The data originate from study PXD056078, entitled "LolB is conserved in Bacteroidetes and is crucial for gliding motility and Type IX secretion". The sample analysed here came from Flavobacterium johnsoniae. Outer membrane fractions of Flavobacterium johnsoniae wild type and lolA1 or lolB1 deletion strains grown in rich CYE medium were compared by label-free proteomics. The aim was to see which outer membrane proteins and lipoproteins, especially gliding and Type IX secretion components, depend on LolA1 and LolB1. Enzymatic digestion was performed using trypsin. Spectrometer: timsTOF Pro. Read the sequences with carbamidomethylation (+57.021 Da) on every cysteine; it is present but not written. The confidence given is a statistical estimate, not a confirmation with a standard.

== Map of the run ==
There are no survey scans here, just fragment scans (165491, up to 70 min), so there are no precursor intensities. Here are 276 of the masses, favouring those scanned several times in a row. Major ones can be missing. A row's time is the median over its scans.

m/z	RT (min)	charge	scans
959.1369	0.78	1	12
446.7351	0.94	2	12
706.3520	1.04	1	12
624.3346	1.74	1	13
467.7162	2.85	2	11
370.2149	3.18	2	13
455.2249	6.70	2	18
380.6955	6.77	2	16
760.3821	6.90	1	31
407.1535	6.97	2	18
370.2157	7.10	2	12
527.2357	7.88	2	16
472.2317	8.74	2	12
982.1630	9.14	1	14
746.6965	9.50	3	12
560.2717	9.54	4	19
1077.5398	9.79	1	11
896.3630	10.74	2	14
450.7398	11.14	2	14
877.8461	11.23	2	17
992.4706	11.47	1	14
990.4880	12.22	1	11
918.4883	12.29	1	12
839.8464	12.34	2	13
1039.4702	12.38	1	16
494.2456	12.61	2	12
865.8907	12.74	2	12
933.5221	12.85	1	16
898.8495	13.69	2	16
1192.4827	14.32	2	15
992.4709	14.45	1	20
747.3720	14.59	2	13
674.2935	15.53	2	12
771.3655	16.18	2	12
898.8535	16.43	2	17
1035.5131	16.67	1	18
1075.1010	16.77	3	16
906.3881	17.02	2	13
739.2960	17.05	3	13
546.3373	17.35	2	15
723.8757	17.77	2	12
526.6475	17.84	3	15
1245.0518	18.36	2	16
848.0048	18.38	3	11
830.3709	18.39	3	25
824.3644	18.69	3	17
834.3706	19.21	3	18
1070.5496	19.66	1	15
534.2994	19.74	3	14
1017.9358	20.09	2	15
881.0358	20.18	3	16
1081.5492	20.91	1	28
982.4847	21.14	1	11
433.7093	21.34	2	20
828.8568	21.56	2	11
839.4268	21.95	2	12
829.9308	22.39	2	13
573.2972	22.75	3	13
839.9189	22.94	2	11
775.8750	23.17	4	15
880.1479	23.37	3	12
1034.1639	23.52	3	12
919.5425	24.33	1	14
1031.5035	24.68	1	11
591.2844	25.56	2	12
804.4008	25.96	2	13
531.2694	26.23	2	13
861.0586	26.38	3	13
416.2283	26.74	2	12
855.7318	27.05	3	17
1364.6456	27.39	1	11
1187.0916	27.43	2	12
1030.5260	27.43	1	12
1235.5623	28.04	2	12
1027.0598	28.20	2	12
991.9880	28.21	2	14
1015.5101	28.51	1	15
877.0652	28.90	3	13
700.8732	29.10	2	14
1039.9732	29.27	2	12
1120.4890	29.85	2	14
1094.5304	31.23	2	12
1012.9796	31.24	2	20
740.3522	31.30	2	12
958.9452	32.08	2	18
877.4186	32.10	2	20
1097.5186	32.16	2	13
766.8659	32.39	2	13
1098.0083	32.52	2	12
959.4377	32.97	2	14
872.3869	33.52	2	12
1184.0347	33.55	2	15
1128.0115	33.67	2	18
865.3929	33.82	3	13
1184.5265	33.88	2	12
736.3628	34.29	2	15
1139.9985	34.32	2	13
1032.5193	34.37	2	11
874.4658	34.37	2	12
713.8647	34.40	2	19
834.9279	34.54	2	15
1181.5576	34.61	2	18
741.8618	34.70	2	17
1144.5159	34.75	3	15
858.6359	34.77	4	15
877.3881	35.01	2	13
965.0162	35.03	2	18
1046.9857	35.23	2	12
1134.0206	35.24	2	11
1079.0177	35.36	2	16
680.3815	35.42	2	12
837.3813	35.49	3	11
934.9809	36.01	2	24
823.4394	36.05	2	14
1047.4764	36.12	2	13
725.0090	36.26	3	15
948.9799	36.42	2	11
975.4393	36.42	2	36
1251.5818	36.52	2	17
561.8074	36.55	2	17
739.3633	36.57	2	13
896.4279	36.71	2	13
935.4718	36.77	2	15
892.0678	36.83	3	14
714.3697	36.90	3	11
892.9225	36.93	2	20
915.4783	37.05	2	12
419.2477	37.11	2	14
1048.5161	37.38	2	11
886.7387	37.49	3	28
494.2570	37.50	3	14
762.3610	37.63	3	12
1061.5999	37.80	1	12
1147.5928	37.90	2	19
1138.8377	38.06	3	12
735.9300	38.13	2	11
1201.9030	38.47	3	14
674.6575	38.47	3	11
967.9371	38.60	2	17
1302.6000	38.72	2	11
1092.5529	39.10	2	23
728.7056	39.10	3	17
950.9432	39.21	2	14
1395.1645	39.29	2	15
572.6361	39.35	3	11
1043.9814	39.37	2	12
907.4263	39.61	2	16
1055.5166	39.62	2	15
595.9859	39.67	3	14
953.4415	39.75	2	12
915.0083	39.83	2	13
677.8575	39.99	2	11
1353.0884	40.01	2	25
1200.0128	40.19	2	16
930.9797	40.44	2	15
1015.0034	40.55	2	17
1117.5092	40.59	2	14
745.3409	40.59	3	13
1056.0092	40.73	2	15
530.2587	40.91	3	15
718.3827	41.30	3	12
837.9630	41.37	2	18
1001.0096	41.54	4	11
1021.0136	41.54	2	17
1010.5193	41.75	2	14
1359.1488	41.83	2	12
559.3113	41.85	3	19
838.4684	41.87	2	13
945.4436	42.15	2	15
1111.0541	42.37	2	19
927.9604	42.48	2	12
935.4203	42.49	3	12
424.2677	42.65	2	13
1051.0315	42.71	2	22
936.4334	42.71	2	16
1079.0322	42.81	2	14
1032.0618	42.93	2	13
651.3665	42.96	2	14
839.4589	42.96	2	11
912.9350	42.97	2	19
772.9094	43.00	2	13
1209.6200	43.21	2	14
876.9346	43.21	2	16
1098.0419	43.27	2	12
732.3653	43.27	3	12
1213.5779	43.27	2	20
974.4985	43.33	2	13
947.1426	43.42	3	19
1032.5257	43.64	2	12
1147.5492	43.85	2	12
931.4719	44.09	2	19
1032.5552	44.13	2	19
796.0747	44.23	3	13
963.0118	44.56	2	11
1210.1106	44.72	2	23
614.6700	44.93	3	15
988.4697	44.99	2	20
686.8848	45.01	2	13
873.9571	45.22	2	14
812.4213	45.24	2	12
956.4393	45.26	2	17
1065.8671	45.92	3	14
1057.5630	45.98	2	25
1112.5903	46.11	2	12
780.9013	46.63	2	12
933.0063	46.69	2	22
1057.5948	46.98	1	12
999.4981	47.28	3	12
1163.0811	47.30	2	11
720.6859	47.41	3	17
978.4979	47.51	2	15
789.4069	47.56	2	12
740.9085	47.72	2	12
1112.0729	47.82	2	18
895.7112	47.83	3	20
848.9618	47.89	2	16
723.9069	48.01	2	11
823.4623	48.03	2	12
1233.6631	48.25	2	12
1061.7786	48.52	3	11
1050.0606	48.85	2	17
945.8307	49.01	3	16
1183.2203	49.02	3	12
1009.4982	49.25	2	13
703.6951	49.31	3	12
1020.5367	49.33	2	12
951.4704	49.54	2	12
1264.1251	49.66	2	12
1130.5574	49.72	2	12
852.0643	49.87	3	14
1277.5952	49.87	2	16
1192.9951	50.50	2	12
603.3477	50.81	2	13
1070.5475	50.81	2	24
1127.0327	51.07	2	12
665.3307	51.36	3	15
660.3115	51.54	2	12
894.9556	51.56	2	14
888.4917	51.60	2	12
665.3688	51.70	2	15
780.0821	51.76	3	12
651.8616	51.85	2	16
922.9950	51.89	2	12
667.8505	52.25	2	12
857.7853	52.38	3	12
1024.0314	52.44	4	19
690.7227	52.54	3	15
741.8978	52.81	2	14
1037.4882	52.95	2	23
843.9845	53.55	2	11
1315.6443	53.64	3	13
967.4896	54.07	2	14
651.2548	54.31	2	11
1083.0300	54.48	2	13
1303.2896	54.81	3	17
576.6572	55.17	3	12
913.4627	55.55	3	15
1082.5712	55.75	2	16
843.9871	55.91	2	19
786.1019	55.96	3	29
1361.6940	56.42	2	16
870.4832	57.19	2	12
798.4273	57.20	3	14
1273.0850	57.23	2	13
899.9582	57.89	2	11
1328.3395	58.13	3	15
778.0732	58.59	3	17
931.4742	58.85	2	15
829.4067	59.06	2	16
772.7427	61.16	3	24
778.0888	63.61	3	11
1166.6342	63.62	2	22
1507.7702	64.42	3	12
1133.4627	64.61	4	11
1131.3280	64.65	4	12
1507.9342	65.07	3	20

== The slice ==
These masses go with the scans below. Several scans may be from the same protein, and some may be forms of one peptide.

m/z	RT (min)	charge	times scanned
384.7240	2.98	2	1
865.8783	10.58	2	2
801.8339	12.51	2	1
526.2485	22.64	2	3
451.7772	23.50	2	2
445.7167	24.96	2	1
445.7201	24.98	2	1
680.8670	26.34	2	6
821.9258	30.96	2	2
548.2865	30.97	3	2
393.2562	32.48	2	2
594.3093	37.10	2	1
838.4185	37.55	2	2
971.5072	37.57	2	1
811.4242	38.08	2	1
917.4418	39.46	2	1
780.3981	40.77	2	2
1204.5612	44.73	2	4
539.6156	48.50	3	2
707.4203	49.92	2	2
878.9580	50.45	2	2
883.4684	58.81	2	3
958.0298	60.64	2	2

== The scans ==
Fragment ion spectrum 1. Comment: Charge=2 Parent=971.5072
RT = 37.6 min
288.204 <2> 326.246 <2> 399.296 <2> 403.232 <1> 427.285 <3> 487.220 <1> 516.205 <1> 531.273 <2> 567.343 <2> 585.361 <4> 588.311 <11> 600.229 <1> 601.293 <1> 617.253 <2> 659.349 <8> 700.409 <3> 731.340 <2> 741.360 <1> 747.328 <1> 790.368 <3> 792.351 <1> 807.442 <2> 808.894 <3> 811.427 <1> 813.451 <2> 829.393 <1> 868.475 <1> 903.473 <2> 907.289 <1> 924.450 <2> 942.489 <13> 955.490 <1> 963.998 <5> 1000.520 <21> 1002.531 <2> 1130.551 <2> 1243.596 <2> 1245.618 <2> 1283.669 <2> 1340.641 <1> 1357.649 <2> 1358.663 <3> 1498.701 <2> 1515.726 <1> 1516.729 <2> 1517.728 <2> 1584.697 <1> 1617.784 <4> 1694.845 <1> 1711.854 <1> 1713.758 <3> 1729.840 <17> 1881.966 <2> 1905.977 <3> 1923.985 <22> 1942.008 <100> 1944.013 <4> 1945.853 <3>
Annotation:
288.20	y2
403.23	y3
588.31	y5
659.35	y6
903.47	y8
1000.52	y9
1243.60	y11
1357.65	y12
1515.73	y14
808.89	y15²⁺
1729.84	y16
326.25	b3
427.29	b4
585.36	b6
813.45	b8
942.49	b9
1283.67	b12
1340.64	y12-NH3
1498.70	y14-NH3
1711.85	y16-H2O
567.34	b6-H2O
399.30	a4
1942.01	precursor
1516.73	y14 M+1
1517.73	y14 M+2
Proposed sequence: IVITGTNNEPLMAGQDLR - 50%; else IVITGTNNEPLMAGQDIR - 50%
Leucine and isoleucine cannot be told apart here.

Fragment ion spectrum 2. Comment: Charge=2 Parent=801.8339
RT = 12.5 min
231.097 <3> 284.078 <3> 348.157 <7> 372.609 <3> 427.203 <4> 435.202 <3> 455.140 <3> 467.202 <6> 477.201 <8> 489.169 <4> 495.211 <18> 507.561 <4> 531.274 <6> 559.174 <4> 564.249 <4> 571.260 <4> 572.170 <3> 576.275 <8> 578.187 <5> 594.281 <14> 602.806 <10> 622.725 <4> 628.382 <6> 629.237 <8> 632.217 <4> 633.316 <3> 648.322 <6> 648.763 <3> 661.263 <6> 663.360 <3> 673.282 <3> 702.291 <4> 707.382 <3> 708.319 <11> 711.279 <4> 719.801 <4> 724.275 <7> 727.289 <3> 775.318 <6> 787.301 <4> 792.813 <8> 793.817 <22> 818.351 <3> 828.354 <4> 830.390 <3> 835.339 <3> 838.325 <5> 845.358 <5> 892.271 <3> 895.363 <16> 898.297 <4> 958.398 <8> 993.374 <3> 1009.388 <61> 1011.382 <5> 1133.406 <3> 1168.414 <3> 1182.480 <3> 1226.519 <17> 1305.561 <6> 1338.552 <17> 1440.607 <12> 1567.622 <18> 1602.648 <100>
Annotation:
435.20	y3
564.25	y4
724.28	y5
838.33	y6
1009.39	y8
1338.55	y11
495.21	b4
594.28	b5
708.32	b6
661.26	y11-NH3²⁺
348.16	b3-H2O
477.20	b4-H2O
576.28	b5-H2O
Proposed sequence: YTTEVNGNCEQCK - 99%

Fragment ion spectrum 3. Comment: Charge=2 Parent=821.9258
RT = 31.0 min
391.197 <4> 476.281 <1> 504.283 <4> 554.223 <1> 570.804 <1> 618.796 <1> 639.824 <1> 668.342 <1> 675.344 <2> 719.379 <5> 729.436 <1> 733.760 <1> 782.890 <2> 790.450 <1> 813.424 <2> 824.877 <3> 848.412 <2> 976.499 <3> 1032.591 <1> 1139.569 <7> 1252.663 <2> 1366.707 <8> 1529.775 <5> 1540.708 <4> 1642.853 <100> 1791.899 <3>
Annotation:
719.38	y6
848.41	y7
976.50	y8
1139.57	y9
1252.66	y10
1366.71	y11
1529.78	y12
391.20	b3
504.28	b4
639.82	b10²⁺
675.34	b11²⁺
813.42	precursor-NH3²⁺
1642.85	precursor
Proposed sequence: IYNIYKEPQEAFK - 99%

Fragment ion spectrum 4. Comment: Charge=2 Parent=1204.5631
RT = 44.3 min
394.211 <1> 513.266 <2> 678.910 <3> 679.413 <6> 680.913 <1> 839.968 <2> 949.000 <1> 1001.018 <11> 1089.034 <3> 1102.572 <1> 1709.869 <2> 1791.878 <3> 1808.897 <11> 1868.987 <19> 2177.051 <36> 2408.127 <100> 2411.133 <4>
Annotation: no ion series assigned
Proposed sequence: none found

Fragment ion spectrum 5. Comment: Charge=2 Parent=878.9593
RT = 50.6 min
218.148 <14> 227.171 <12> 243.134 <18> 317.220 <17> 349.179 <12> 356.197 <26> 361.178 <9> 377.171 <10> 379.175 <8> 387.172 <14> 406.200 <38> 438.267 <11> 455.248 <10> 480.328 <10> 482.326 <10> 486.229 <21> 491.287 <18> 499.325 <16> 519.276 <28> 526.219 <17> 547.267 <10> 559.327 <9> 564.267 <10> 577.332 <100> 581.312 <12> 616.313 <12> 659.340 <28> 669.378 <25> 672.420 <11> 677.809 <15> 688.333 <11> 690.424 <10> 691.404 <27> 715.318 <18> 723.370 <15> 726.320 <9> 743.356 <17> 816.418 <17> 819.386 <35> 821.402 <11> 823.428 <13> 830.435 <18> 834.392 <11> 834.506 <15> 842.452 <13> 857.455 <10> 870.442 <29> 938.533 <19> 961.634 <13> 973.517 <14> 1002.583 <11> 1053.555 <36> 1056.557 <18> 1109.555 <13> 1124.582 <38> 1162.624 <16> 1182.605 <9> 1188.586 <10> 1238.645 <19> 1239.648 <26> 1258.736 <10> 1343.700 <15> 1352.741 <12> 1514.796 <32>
Annotation:
218.15	y2
317.22	y3
577.33	y5
690.42	y6
938.53	y8
1053.56	y9
1124.58	y10
1238.65	y11
1514.80	y13
243.13	b2
406.20	b3
519.28	b4
819.39	b7
491.29	a4
870.44	precursor-NH3²⁺
1239.65	y11 M+1
Proposed sequence: LEYLNADFTLPYVAK - 99%

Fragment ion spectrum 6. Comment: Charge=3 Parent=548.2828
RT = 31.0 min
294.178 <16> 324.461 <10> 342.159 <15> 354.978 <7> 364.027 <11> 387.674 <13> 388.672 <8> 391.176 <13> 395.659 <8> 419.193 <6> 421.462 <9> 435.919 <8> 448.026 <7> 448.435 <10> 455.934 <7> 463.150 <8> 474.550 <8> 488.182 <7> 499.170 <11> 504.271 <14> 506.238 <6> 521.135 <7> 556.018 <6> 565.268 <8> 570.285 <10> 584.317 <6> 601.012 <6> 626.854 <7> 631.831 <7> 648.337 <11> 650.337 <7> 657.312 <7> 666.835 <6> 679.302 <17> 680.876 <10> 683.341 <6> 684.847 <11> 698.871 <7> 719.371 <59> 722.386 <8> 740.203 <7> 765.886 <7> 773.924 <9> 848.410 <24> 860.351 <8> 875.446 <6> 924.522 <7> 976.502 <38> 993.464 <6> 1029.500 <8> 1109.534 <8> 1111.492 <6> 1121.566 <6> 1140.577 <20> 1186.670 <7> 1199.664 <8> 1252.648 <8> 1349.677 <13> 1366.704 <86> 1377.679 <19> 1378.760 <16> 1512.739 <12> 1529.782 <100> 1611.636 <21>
The same neutral mass as scan 3, at another charge and at about the same time. Shared peaks include scan 3's b4, y6, y7, y8, y10, y11 and y12.
Annotation:
294.18	y2
719.37	y6
848.41	y7
976.50	y8
570.29	y9²⁺
1252.65	y10
1366.70	y11
1529.78	y12
504.27	b4
1349.68	b11
1121.57	y9-H2O
1512.74	y12-NH3
666.84	b11-NH3²⁺
Proposed sequence: IYNIYKEPQEAFK - 90%

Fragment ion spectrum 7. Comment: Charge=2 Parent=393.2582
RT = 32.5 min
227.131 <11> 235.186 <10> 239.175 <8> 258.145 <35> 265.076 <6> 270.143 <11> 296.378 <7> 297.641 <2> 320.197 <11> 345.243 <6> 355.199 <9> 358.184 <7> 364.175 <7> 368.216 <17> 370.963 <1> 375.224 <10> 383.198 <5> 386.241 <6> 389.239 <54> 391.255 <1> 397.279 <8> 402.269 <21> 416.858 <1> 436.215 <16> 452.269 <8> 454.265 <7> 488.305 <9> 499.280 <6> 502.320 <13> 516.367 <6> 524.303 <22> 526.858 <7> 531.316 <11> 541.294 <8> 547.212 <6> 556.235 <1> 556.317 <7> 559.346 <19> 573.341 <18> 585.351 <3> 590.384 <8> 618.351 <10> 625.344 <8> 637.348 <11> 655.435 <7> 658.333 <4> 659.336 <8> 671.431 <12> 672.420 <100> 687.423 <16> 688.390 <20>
Annotation:
389.24	y3
502.32	y4
559.35	y5
672.42	y6
397.28	b4
258.15	y2-H2O
Proposed sequence: IIGILEK - 85%; else LIGLIEK - 5%
Leucine and isoleucine cannot be told apart here.

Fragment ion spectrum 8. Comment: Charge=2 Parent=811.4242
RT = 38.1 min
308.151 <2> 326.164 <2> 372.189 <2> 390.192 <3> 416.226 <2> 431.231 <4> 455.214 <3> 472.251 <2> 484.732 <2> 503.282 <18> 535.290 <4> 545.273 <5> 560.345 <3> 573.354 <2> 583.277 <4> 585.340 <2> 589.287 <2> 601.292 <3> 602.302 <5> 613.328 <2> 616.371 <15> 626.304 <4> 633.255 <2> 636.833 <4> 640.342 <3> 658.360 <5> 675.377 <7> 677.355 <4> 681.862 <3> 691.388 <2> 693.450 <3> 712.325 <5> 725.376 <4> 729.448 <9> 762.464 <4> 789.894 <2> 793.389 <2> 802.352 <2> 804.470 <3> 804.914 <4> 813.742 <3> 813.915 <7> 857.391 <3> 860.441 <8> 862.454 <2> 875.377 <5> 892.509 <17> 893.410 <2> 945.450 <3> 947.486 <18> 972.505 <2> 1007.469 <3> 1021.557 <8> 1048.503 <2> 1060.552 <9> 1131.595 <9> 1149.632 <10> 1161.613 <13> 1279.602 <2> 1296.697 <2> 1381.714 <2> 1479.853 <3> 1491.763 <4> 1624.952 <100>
Annotation:
390.19	y3
503.28	y4
616.37	y5
729.45	y6
892.51	y7
1021.56	y8
1149.63	y9
601.29	b5
372.19	y3-H2O
1131.60	y9-H2O
455.21	b4-H2O
583.28	b5-H2O
712.33	b6-H2O
875.38	b7-H2O
Proposed sequence: ELTEQEYLLLQDK - 99%

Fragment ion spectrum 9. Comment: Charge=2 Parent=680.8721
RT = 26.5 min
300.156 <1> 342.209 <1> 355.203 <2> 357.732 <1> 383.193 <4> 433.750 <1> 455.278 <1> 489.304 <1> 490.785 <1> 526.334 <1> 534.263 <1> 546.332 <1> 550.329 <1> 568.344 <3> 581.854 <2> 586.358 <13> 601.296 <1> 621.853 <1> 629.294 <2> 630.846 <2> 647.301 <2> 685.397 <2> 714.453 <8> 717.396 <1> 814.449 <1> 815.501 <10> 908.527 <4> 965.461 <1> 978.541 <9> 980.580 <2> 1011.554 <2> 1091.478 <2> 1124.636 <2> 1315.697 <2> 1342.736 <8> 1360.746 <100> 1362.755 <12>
Annotation:
489.30	y4
586.36	y5
714.45	y6
357.73	y6²⁺
815.50	y7
546.33	y9²⁺
581.85	y10²⁺
383.19	b4
647.30	b6
568.34	y5-H2O
629.29	b6-H2O
1360.75	precursor
Proposed sequence: [Gln->pyro-Glu]-QSALYTKPIQTK - 99%

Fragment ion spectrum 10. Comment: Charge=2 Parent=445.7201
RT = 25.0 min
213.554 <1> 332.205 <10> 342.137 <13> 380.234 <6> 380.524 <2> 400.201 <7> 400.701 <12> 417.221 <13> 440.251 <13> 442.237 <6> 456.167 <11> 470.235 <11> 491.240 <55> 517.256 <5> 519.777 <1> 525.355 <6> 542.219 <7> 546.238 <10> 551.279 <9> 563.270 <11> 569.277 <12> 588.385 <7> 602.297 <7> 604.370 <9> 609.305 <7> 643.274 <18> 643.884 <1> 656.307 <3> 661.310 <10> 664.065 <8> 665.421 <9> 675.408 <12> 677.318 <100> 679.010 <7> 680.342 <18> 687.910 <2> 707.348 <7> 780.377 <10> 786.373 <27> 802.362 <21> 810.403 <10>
Annotation:
491.24	y4
677.32	y5
400.20	b3
542.22	b4-H2O
Proposed sequence: NVWCVGR - 70%

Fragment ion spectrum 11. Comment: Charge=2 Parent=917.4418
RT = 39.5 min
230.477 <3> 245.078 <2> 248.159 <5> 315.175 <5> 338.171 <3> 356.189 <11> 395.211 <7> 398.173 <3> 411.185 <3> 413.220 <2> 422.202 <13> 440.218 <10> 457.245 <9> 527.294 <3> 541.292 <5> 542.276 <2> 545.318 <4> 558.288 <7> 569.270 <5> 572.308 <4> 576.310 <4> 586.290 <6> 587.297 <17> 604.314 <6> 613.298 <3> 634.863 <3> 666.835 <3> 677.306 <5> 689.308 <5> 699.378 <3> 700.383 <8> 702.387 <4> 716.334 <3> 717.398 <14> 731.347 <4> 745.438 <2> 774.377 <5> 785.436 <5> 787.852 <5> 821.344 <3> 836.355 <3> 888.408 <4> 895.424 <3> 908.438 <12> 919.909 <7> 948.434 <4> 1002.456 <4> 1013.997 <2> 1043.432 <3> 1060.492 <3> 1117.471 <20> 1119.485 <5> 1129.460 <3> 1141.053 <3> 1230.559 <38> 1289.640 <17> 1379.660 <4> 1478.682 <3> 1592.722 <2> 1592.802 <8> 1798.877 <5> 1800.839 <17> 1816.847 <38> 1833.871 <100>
Annotation:
248.16	y2
558.29	y4
774.38	y6
888.41	y7
1002.46	y8
1117.47	y9
1230.56	y10
689.31	y11²⁺
1478.68	y12
1592.72	y13
356.19	b3
457.25	b4
604.31	b5
717.40	b6
1060.49	b9
787.85	y13-H2O²⁺
440.22	b4-NH3
586.29	b5-H2O
699.38	b6-H2O
576.31	a5
908.44	precursor-H2O²⁺
1833.87	precursor
398.17	int(SYF)
Proposed sequence: QLNTFIDNNESYFTK - 99%

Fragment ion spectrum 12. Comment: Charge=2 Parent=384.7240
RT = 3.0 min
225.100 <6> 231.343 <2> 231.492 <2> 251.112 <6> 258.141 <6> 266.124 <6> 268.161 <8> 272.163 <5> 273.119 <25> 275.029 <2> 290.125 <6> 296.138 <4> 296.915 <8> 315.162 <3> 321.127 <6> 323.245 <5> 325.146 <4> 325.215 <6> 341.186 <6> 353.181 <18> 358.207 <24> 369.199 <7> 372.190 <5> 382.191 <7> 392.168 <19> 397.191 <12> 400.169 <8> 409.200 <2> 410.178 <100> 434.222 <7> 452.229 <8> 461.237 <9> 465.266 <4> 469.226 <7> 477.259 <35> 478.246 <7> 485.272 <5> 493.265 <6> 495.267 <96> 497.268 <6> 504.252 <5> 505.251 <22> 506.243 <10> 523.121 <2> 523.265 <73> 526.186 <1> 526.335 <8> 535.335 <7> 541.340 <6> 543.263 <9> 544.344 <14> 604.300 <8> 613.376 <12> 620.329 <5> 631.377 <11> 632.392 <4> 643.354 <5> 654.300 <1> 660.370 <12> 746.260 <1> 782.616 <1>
Annotation:
544.34	y6
631.38	y7
225.10	b2
296.14	b3
410.18	b5
523.27	b6
613.38	y7-H2O
392.17	b5-H2O
505.25	b6-H2O
495.27	a6
273.12	int(SAGG)
Proposed sequence: HSAGGIVK - 99%

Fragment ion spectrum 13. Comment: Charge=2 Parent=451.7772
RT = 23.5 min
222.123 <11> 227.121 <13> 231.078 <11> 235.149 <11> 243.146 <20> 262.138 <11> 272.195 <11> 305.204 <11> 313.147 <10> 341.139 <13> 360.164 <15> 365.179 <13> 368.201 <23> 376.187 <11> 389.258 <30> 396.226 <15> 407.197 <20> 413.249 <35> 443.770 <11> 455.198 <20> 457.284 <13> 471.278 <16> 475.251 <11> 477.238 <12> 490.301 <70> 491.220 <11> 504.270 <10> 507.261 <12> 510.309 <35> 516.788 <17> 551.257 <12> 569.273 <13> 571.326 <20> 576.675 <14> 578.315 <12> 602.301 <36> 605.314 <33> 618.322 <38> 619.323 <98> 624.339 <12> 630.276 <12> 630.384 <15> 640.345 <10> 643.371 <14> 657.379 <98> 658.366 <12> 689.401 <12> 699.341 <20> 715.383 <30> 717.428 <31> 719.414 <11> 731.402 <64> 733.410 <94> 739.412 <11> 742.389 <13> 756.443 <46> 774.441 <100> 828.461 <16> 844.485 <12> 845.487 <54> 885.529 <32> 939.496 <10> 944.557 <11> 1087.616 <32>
Annotation:
490.30	y4
717.43	y6
774.44	y7
413.25	b4
510.31	b5
657.38	b6
756.44	b7
396.23	b4-NH3
640.35	b6-NH3
739.41	b7-NH3
Proposed sequence: KGNIPFVK - 99%
Likely interfering peptide: YVGSVILNDNKK [z=3] - y5 618.32, y6 731.40, y7 844.49, y10 1087.62

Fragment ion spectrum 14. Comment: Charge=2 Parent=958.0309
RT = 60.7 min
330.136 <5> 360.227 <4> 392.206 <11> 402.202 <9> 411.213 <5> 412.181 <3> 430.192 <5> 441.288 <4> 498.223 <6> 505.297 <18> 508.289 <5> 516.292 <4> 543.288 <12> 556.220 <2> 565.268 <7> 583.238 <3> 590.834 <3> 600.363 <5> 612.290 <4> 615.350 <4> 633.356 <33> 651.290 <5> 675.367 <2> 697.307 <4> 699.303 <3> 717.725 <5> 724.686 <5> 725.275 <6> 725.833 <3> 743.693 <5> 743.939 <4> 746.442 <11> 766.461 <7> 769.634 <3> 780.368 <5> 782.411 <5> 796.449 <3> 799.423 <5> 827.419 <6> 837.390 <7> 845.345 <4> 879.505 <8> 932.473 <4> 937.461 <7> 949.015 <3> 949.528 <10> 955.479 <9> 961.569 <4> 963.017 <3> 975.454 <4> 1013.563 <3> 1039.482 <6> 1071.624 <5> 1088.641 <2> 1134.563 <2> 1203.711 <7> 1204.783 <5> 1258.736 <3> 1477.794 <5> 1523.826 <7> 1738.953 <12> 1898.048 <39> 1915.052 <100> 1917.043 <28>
Annotation:
505.30	y5
633.36	y6
746.44	y7
1088.64	y10
1258.74	y12
430.19	b5
543.29	b6
827.42	b9
955.48	b10
1523.83	b15
615.35	y6-H2O
1071.62	y10-NH3
1738.95	y17-H2O
412.18	b5-H2O
697.31	b8-NH3
937.46	b10-H2O
949.02	precursor-H2O²⁺
949.53	precursor-NH3²⁺
1915.05	precursor
Proposed sequence: SAN[Deamidated]GVLNGLQTLLQISSAK - 85%

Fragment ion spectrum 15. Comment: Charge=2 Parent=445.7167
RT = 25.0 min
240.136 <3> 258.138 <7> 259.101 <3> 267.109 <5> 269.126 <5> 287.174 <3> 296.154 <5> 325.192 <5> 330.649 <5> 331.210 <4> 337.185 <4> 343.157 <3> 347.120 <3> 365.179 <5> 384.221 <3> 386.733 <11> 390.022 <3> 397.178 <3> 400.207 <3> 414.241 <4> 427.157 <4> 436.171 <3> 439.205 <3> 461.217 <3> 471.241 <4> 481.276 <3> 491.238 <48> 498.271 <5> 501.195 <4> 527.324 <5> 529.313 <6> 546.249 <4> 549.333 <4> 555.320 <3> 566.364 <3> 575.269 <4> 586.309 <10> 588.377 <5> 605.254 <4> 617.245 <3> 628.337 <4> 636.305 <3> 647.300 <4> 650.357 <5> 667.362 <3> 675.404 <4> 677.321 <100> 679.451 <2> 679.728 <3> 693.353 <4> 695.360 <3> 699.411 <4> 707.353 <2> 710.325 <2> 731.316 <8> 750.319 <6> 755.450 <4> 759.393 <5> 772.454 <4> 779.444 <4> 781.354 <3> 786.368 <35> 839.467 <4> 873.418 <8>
Annotation:
331.21	y3
491.24	y4
677.32	y5
330.65	y5-NH3²⁺
Proposed sequence: NVWCVGR - 80%

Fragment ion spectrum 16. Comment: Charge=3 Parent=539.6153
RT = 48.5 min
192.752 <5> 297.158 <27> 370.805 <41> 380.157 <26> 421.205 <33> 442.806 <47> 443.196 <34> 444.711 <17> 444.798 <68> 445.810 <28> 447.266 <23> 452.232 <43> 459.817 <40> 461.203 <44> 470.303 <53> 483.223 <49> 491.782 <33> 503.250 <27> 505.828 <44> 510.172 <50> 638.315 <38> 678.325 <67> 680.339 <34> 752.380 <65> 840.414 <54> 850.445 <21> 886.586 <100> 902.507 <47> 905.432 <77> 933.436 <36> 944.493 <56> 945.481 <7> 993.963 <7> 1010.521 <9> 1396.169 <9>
Annotation: no ion series assigned
Proposed sequence: no reliable match

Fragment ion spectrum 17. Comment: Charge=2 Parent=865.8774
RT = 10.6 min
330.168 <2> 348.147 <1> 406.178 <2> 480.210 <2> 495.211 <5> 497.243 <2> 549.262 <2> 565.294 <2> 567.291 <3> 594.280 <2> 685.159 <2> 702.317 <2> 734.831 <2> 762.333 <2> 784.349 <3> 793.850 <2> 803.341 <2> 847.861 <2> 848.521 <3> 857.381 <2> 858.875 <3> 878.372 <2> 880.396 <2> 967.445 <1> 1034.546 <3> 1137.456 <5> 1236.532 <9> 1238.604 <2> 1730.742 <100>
Annotation:
784.35	y13²⁺
495.21	b4
594.28	b5
Proposed sequence: YTTEVNGNCEQCKK - 60%

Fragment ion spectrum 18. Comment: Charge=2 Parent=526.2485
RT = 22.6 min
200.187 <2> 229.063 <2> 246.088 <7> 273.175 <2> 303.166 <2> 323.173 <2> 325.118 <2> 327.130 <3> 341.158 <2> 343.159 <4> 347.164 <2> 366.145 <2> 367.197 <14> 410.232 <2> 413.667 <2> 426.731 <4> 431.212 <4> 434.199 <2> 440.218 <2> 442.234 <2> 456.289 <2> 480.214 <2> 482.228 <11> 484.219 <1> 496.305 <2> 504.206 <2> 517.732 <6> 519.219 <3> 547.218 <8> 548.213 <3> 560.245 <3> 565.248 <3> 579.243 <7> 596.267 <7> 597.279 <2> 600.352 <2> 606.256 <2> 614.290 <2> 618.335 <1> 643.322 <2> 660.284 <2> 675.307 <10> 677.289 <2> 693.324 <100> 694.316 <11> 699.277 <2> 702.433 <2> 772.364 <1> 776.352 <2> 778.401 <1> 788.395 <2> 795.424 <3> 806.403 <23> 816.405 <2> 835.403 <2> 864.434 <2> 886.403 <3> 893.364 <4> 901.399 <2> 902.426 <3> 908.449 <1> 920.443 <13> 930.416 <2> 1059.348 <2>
Annotation:
367.20	y3
482.23	y4
596.27	y5
693.32	y6
347.16	y6²⁺
806.40	y7
920.44	y8
246.09	b2
579.24	y5-NH3
675.31	y6-H2O
788.40	y7-H2O
902.43	y8-H2O
229.06	b2-NH3
341.16	b3-H2O
517.73	precursor-NH3²⁺
327.13	int(PND)
547.22	int(PNDGY)
Proposed sequence: MNLPNDGYK - 99%

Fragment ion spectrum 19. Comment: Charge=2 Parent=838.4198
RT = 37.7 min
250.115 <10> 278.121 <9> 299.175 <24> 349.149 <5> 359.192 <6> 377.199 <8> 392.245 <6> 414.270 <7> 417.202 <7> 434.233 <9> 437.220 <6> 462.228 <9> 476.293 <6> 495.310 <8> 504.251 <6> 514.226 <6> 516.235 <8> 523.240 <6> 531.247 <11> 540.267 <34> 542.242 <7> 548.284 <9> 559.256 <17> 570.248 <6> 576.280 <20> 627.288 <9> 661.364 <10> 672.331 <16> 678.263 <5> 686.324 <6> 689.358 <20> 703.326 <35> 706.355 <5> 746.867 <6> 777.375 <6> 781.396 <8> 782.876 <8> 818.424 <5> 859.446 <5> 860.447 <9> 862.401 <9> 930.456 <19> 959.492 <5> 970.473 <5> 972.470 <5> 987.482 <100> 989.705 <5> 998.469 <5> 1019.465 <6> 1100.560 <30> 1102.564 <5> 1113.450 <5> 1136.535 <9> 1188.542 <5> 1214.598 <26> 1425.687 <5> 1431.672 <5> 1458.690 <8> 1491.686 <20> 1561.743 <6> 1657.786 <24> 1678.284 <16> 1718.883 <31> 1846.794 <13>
Annotation:
377.20	y3
540.27	y4
703.33	y5
930.46	y7
987.48	y8
1100.56	y9
1214.60	y10
1491.69	y12
299.18	b3
462.23	b4
576.28	b5
689.36	b6
359.19	y3-H2O
523.24	y4-NH3
559.26	b5-NH3
672.33	b6-NH3
548.28	a5
661.36	a6
349.15	int(ANY)
Proposed sequence: IANYNLGNLYYETK - 99%

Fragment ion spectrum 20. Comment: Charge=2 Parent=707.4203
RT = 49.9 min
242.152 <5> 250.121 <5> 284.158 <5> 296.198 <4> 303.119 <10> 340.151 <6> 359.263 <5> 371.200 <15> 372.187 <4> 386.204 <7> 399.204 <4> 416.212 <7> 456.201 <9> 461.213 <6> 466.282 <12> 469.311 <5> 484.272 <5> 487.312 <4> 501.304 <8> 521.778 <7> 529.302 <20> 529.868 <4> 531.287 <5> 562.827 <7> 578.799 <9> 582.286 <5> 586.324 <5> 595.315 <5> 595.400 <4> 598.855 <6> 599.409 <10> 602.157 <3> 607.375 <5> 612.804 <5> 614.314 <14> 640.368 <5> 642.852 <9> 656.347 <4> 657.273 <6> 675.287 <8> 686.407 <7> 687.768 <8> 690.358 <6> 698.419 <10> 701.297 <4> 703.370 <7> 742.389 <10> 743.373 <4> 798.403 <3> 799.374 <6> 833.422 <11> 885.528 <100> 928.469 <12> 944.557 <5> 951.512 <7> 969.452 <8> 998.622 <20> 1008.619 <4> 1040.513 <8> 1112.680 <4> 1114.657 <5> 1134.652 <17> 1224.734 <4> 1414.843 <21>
Annotation:
359.26	y3
885.53	y8
998.62	y9
1112.68	y10
416.21	b4
529.30	b5
586.32	b6
469.31	y4-H2O
598.86	y11-NH3²⁺
284.16	b3-H2O
501.30	a5
698.42	precursor-H2O²⁺
386.20	int(TNIG)
Proposed sequence: ISTNIGDIIQIVK - 90%

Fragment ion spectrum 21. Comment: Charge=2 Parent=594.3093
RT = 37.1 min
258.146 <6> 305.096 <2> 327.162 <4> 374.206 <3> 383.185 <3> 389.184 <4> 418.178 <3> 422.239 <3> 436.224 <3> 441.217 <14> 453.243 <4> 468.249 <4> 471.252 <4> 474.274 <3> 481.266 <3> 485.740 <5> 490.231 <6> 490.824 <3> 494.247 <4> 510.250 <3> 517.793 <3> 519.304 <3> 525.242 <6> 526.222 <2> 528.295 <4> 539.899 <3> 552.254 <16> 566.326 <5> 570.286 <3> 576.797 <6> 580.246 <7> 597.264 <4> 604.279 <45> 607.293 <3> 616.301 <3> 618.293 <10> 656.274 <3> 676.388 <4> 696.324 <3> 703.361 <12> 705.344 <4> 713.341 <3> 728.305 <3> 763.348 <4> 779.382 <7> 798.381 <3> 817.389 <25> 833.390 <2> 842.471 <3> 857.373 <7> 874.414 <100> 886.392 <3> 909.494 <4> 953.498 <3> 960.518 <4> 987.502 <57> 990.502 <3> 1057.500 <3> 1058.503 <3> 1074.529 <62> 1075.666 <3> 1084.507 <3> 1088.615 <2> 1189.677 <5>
Annotation:
441.22	y3
604.28	y4
703.36	y5
817.39	y6
874.41	y7
987.50	y8
494.25	y8²⁺
1074.53	y9
857.37	y7-NH3
485.74	y8-NH3²⁺
1057.50	y9-NH3
468.25	b5-NH3
566.33	b6-H2O
258.15	int(SLG)
1058.50	y9-NH3 M+1
Proposed sequence: ISLGNVYYMK - 99%

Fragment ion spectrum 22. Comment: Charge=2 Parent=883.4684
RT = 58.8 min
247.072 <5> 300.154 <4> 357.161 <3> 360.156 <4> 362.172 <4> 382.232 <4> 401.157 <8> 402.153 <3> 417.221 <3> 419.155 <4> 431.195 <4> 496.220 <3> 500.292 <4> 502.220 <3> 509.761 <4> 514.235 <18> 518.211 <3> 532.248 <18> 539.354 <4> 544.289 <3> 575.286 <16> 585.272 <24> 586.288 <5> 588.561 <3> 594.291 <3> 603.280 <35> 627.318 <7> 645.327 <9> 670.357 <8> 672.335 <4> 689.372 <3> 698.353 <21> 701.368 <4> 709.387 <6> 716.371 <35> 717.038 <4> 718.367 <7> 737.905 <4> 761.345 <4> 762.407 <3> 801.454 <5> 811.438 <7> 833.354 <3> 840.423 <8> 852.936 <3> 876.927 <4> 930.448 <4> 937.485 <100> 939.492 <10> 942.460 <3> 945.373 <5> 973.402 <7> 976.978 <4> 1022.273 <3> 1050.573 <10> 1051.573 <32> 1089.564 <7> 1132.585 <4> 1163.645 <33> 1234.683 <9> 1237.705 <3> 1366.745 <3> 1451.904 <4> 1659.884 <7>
Annotation: no ion series assigned
Proposed sequence: unidentified

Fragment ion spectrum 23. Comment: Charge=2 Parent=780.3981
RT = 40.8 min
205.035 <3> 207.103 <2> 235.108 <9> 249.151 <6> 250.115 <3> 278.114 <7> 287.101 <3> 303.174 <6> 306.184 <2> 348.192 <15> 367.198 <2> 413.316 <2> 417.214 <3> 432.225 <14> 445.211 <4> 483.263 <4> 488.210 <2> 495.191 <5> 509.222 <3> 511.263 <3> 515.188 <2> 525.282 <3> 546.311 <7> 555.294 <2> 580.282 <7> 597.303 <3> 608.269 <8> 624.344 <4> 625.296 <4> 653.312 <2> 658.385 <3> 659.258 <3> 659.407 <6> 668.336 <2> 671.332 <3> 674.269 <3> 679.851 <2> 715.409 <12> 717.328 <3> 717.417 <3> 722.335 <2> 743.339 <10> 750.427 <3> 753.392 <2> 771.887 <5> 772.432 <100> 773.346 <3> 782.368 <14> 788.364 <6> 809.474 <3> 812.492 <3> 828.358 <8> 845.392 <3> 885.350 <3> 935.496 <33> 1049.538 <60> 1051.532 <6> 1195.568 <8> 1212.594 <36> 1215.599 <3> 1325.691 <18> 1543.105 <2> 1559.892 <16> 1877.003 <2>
Annotation:
303.17	y3
432.23	y4
658.39	y6
715.41	y7
772.43	y8
935.50	y9
1049.54	y10
525.28	y10²⁺
1212.59	y11
1325.69	y12
235.11	b2
348.19	b3
511.26	b4
625.30	b5
788.36	b6
845.39	b7
1195.57	y11-NH3
608.27	b5-NH3
828.36	b7-NH3
483.26	a4
597.30	a5
771.89	precursor-NH3²⁺
278.11	int(YN)
Proposed sequence: AYLYNYGGLIEGAR - 99%

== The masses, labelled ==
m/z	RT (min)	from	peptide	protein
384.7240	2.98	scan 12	HSAGGIVK	DUF4276 family protein (A5FDK7)
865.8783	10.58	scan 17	YTTEVNGNCEQCKK (uncertain)	Copper chaperone CopZ (A0A1M5GNC7), if the peptide is right
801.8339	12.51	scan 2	YTTEVNGNCEQCK	Copper chaperone CopZ (A0A1M5GNC7)
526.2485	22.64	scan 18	MNLPNDGYK	beta-N-acetylhexosaminidase (A5FAG5)
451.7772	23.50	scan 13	KGNIPFVK	beta-N-acetylhexosaminidase (A5FAG5)
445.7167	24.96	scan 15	NVWCVGR (uncertain)	beta-N-acetylhexosaminidase (A5FAG5), if the peptide is right
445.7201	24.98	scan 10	NVWCVGR (uncertain)	beta-N-acetylhexosaminidase (A5FAG5), if the peptide is right
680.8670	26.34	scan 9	[Gln->pyro-Glu]-QSALYTKPIQTK	beta-N-acetylhexosaminidase (A5FAG5)
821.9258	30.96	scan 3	IYNIYKEPQEAFK	Helix-turn-helix domain-containing protein (A0A1M5H1C5)
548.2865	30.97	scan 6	IYNIYKEPQEAFK	Helix-turn-helix domain-containing protein (A0A1M5H1C5)
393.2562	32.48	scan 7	IIGILEK	DUF4276 family protein (A5FDK7)
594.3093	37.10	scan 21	ISLGNVYYMK	Helix-turn-helix domain-containing protein (A0A1M5H1C5)
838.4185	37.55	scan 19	IANYNLGNLYYETK	Helix-turn-helix domain-containing protein (A0A1M5H1C5)
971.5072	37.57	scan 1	IVITGTNNEPLMAGQDLR (I or L uncertain)	beta-N-acetylhexosaminidase (A5FAG5)
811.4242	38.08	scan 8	ELTEQEYLLLQDK	Helix-turn-helix domain-containing protein (A0A1M5H1C5)
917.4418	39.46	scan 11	QLNTFIDNNESYFTK	Helix-turn-helix domain-containing protein (A0A1M5H1C5)
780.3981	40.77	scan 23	AYLYNYGGLIEGAR	Helix-turn-helix domain-containing protein (A0A1M5H1C5)
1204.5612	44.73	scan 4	unknown	-
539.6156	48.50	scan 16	unknown	-
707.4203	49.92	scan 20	ISTNIGDIIQIVK	Helix-turn-helix domain-containing protein (A0A1M5H1C5)
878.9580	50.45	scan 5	LEYLNADFTLPYVAK	Helix-turn-helix domain-containing protein (A0A1M5H1C5)
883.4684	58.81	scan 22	unknown	-
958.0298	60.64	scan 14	SAN[Deamidated]GVLNGLQTLLQISSAK	beta-N-acetylhexosaminidase (A5FAG5)

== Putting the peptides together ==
- Scans 1, 9, 13, 14 and 18: 5 peptides of beta-N-acetylhexosaminidase (Fjoh_4808, A5FAG5). These scans cover residues 93-101, 115-133, 137-144, 560-571 and 814-831 of its 834 residues. Scans 10 and 15 may belong here too.
- Scans 3, 5, 6, 8, 11, 19, 20, 21 and 23: 8 peptides of Helix-turn-helix domain-containing protein (SAMN05444388_101657, A0A1M5H1C5). These scans cover residues 23-35, 108-121, 137-149, 173-187, 245-254, 282-295, 331-343 and 489-503 of its 585 residues.
- Scans 7 and 12: 2 peptides of DUF4276 family protein (Fjoh_3707, A5FDK7). These scans cover residues 41-48 and 178-184 of its 227 residues.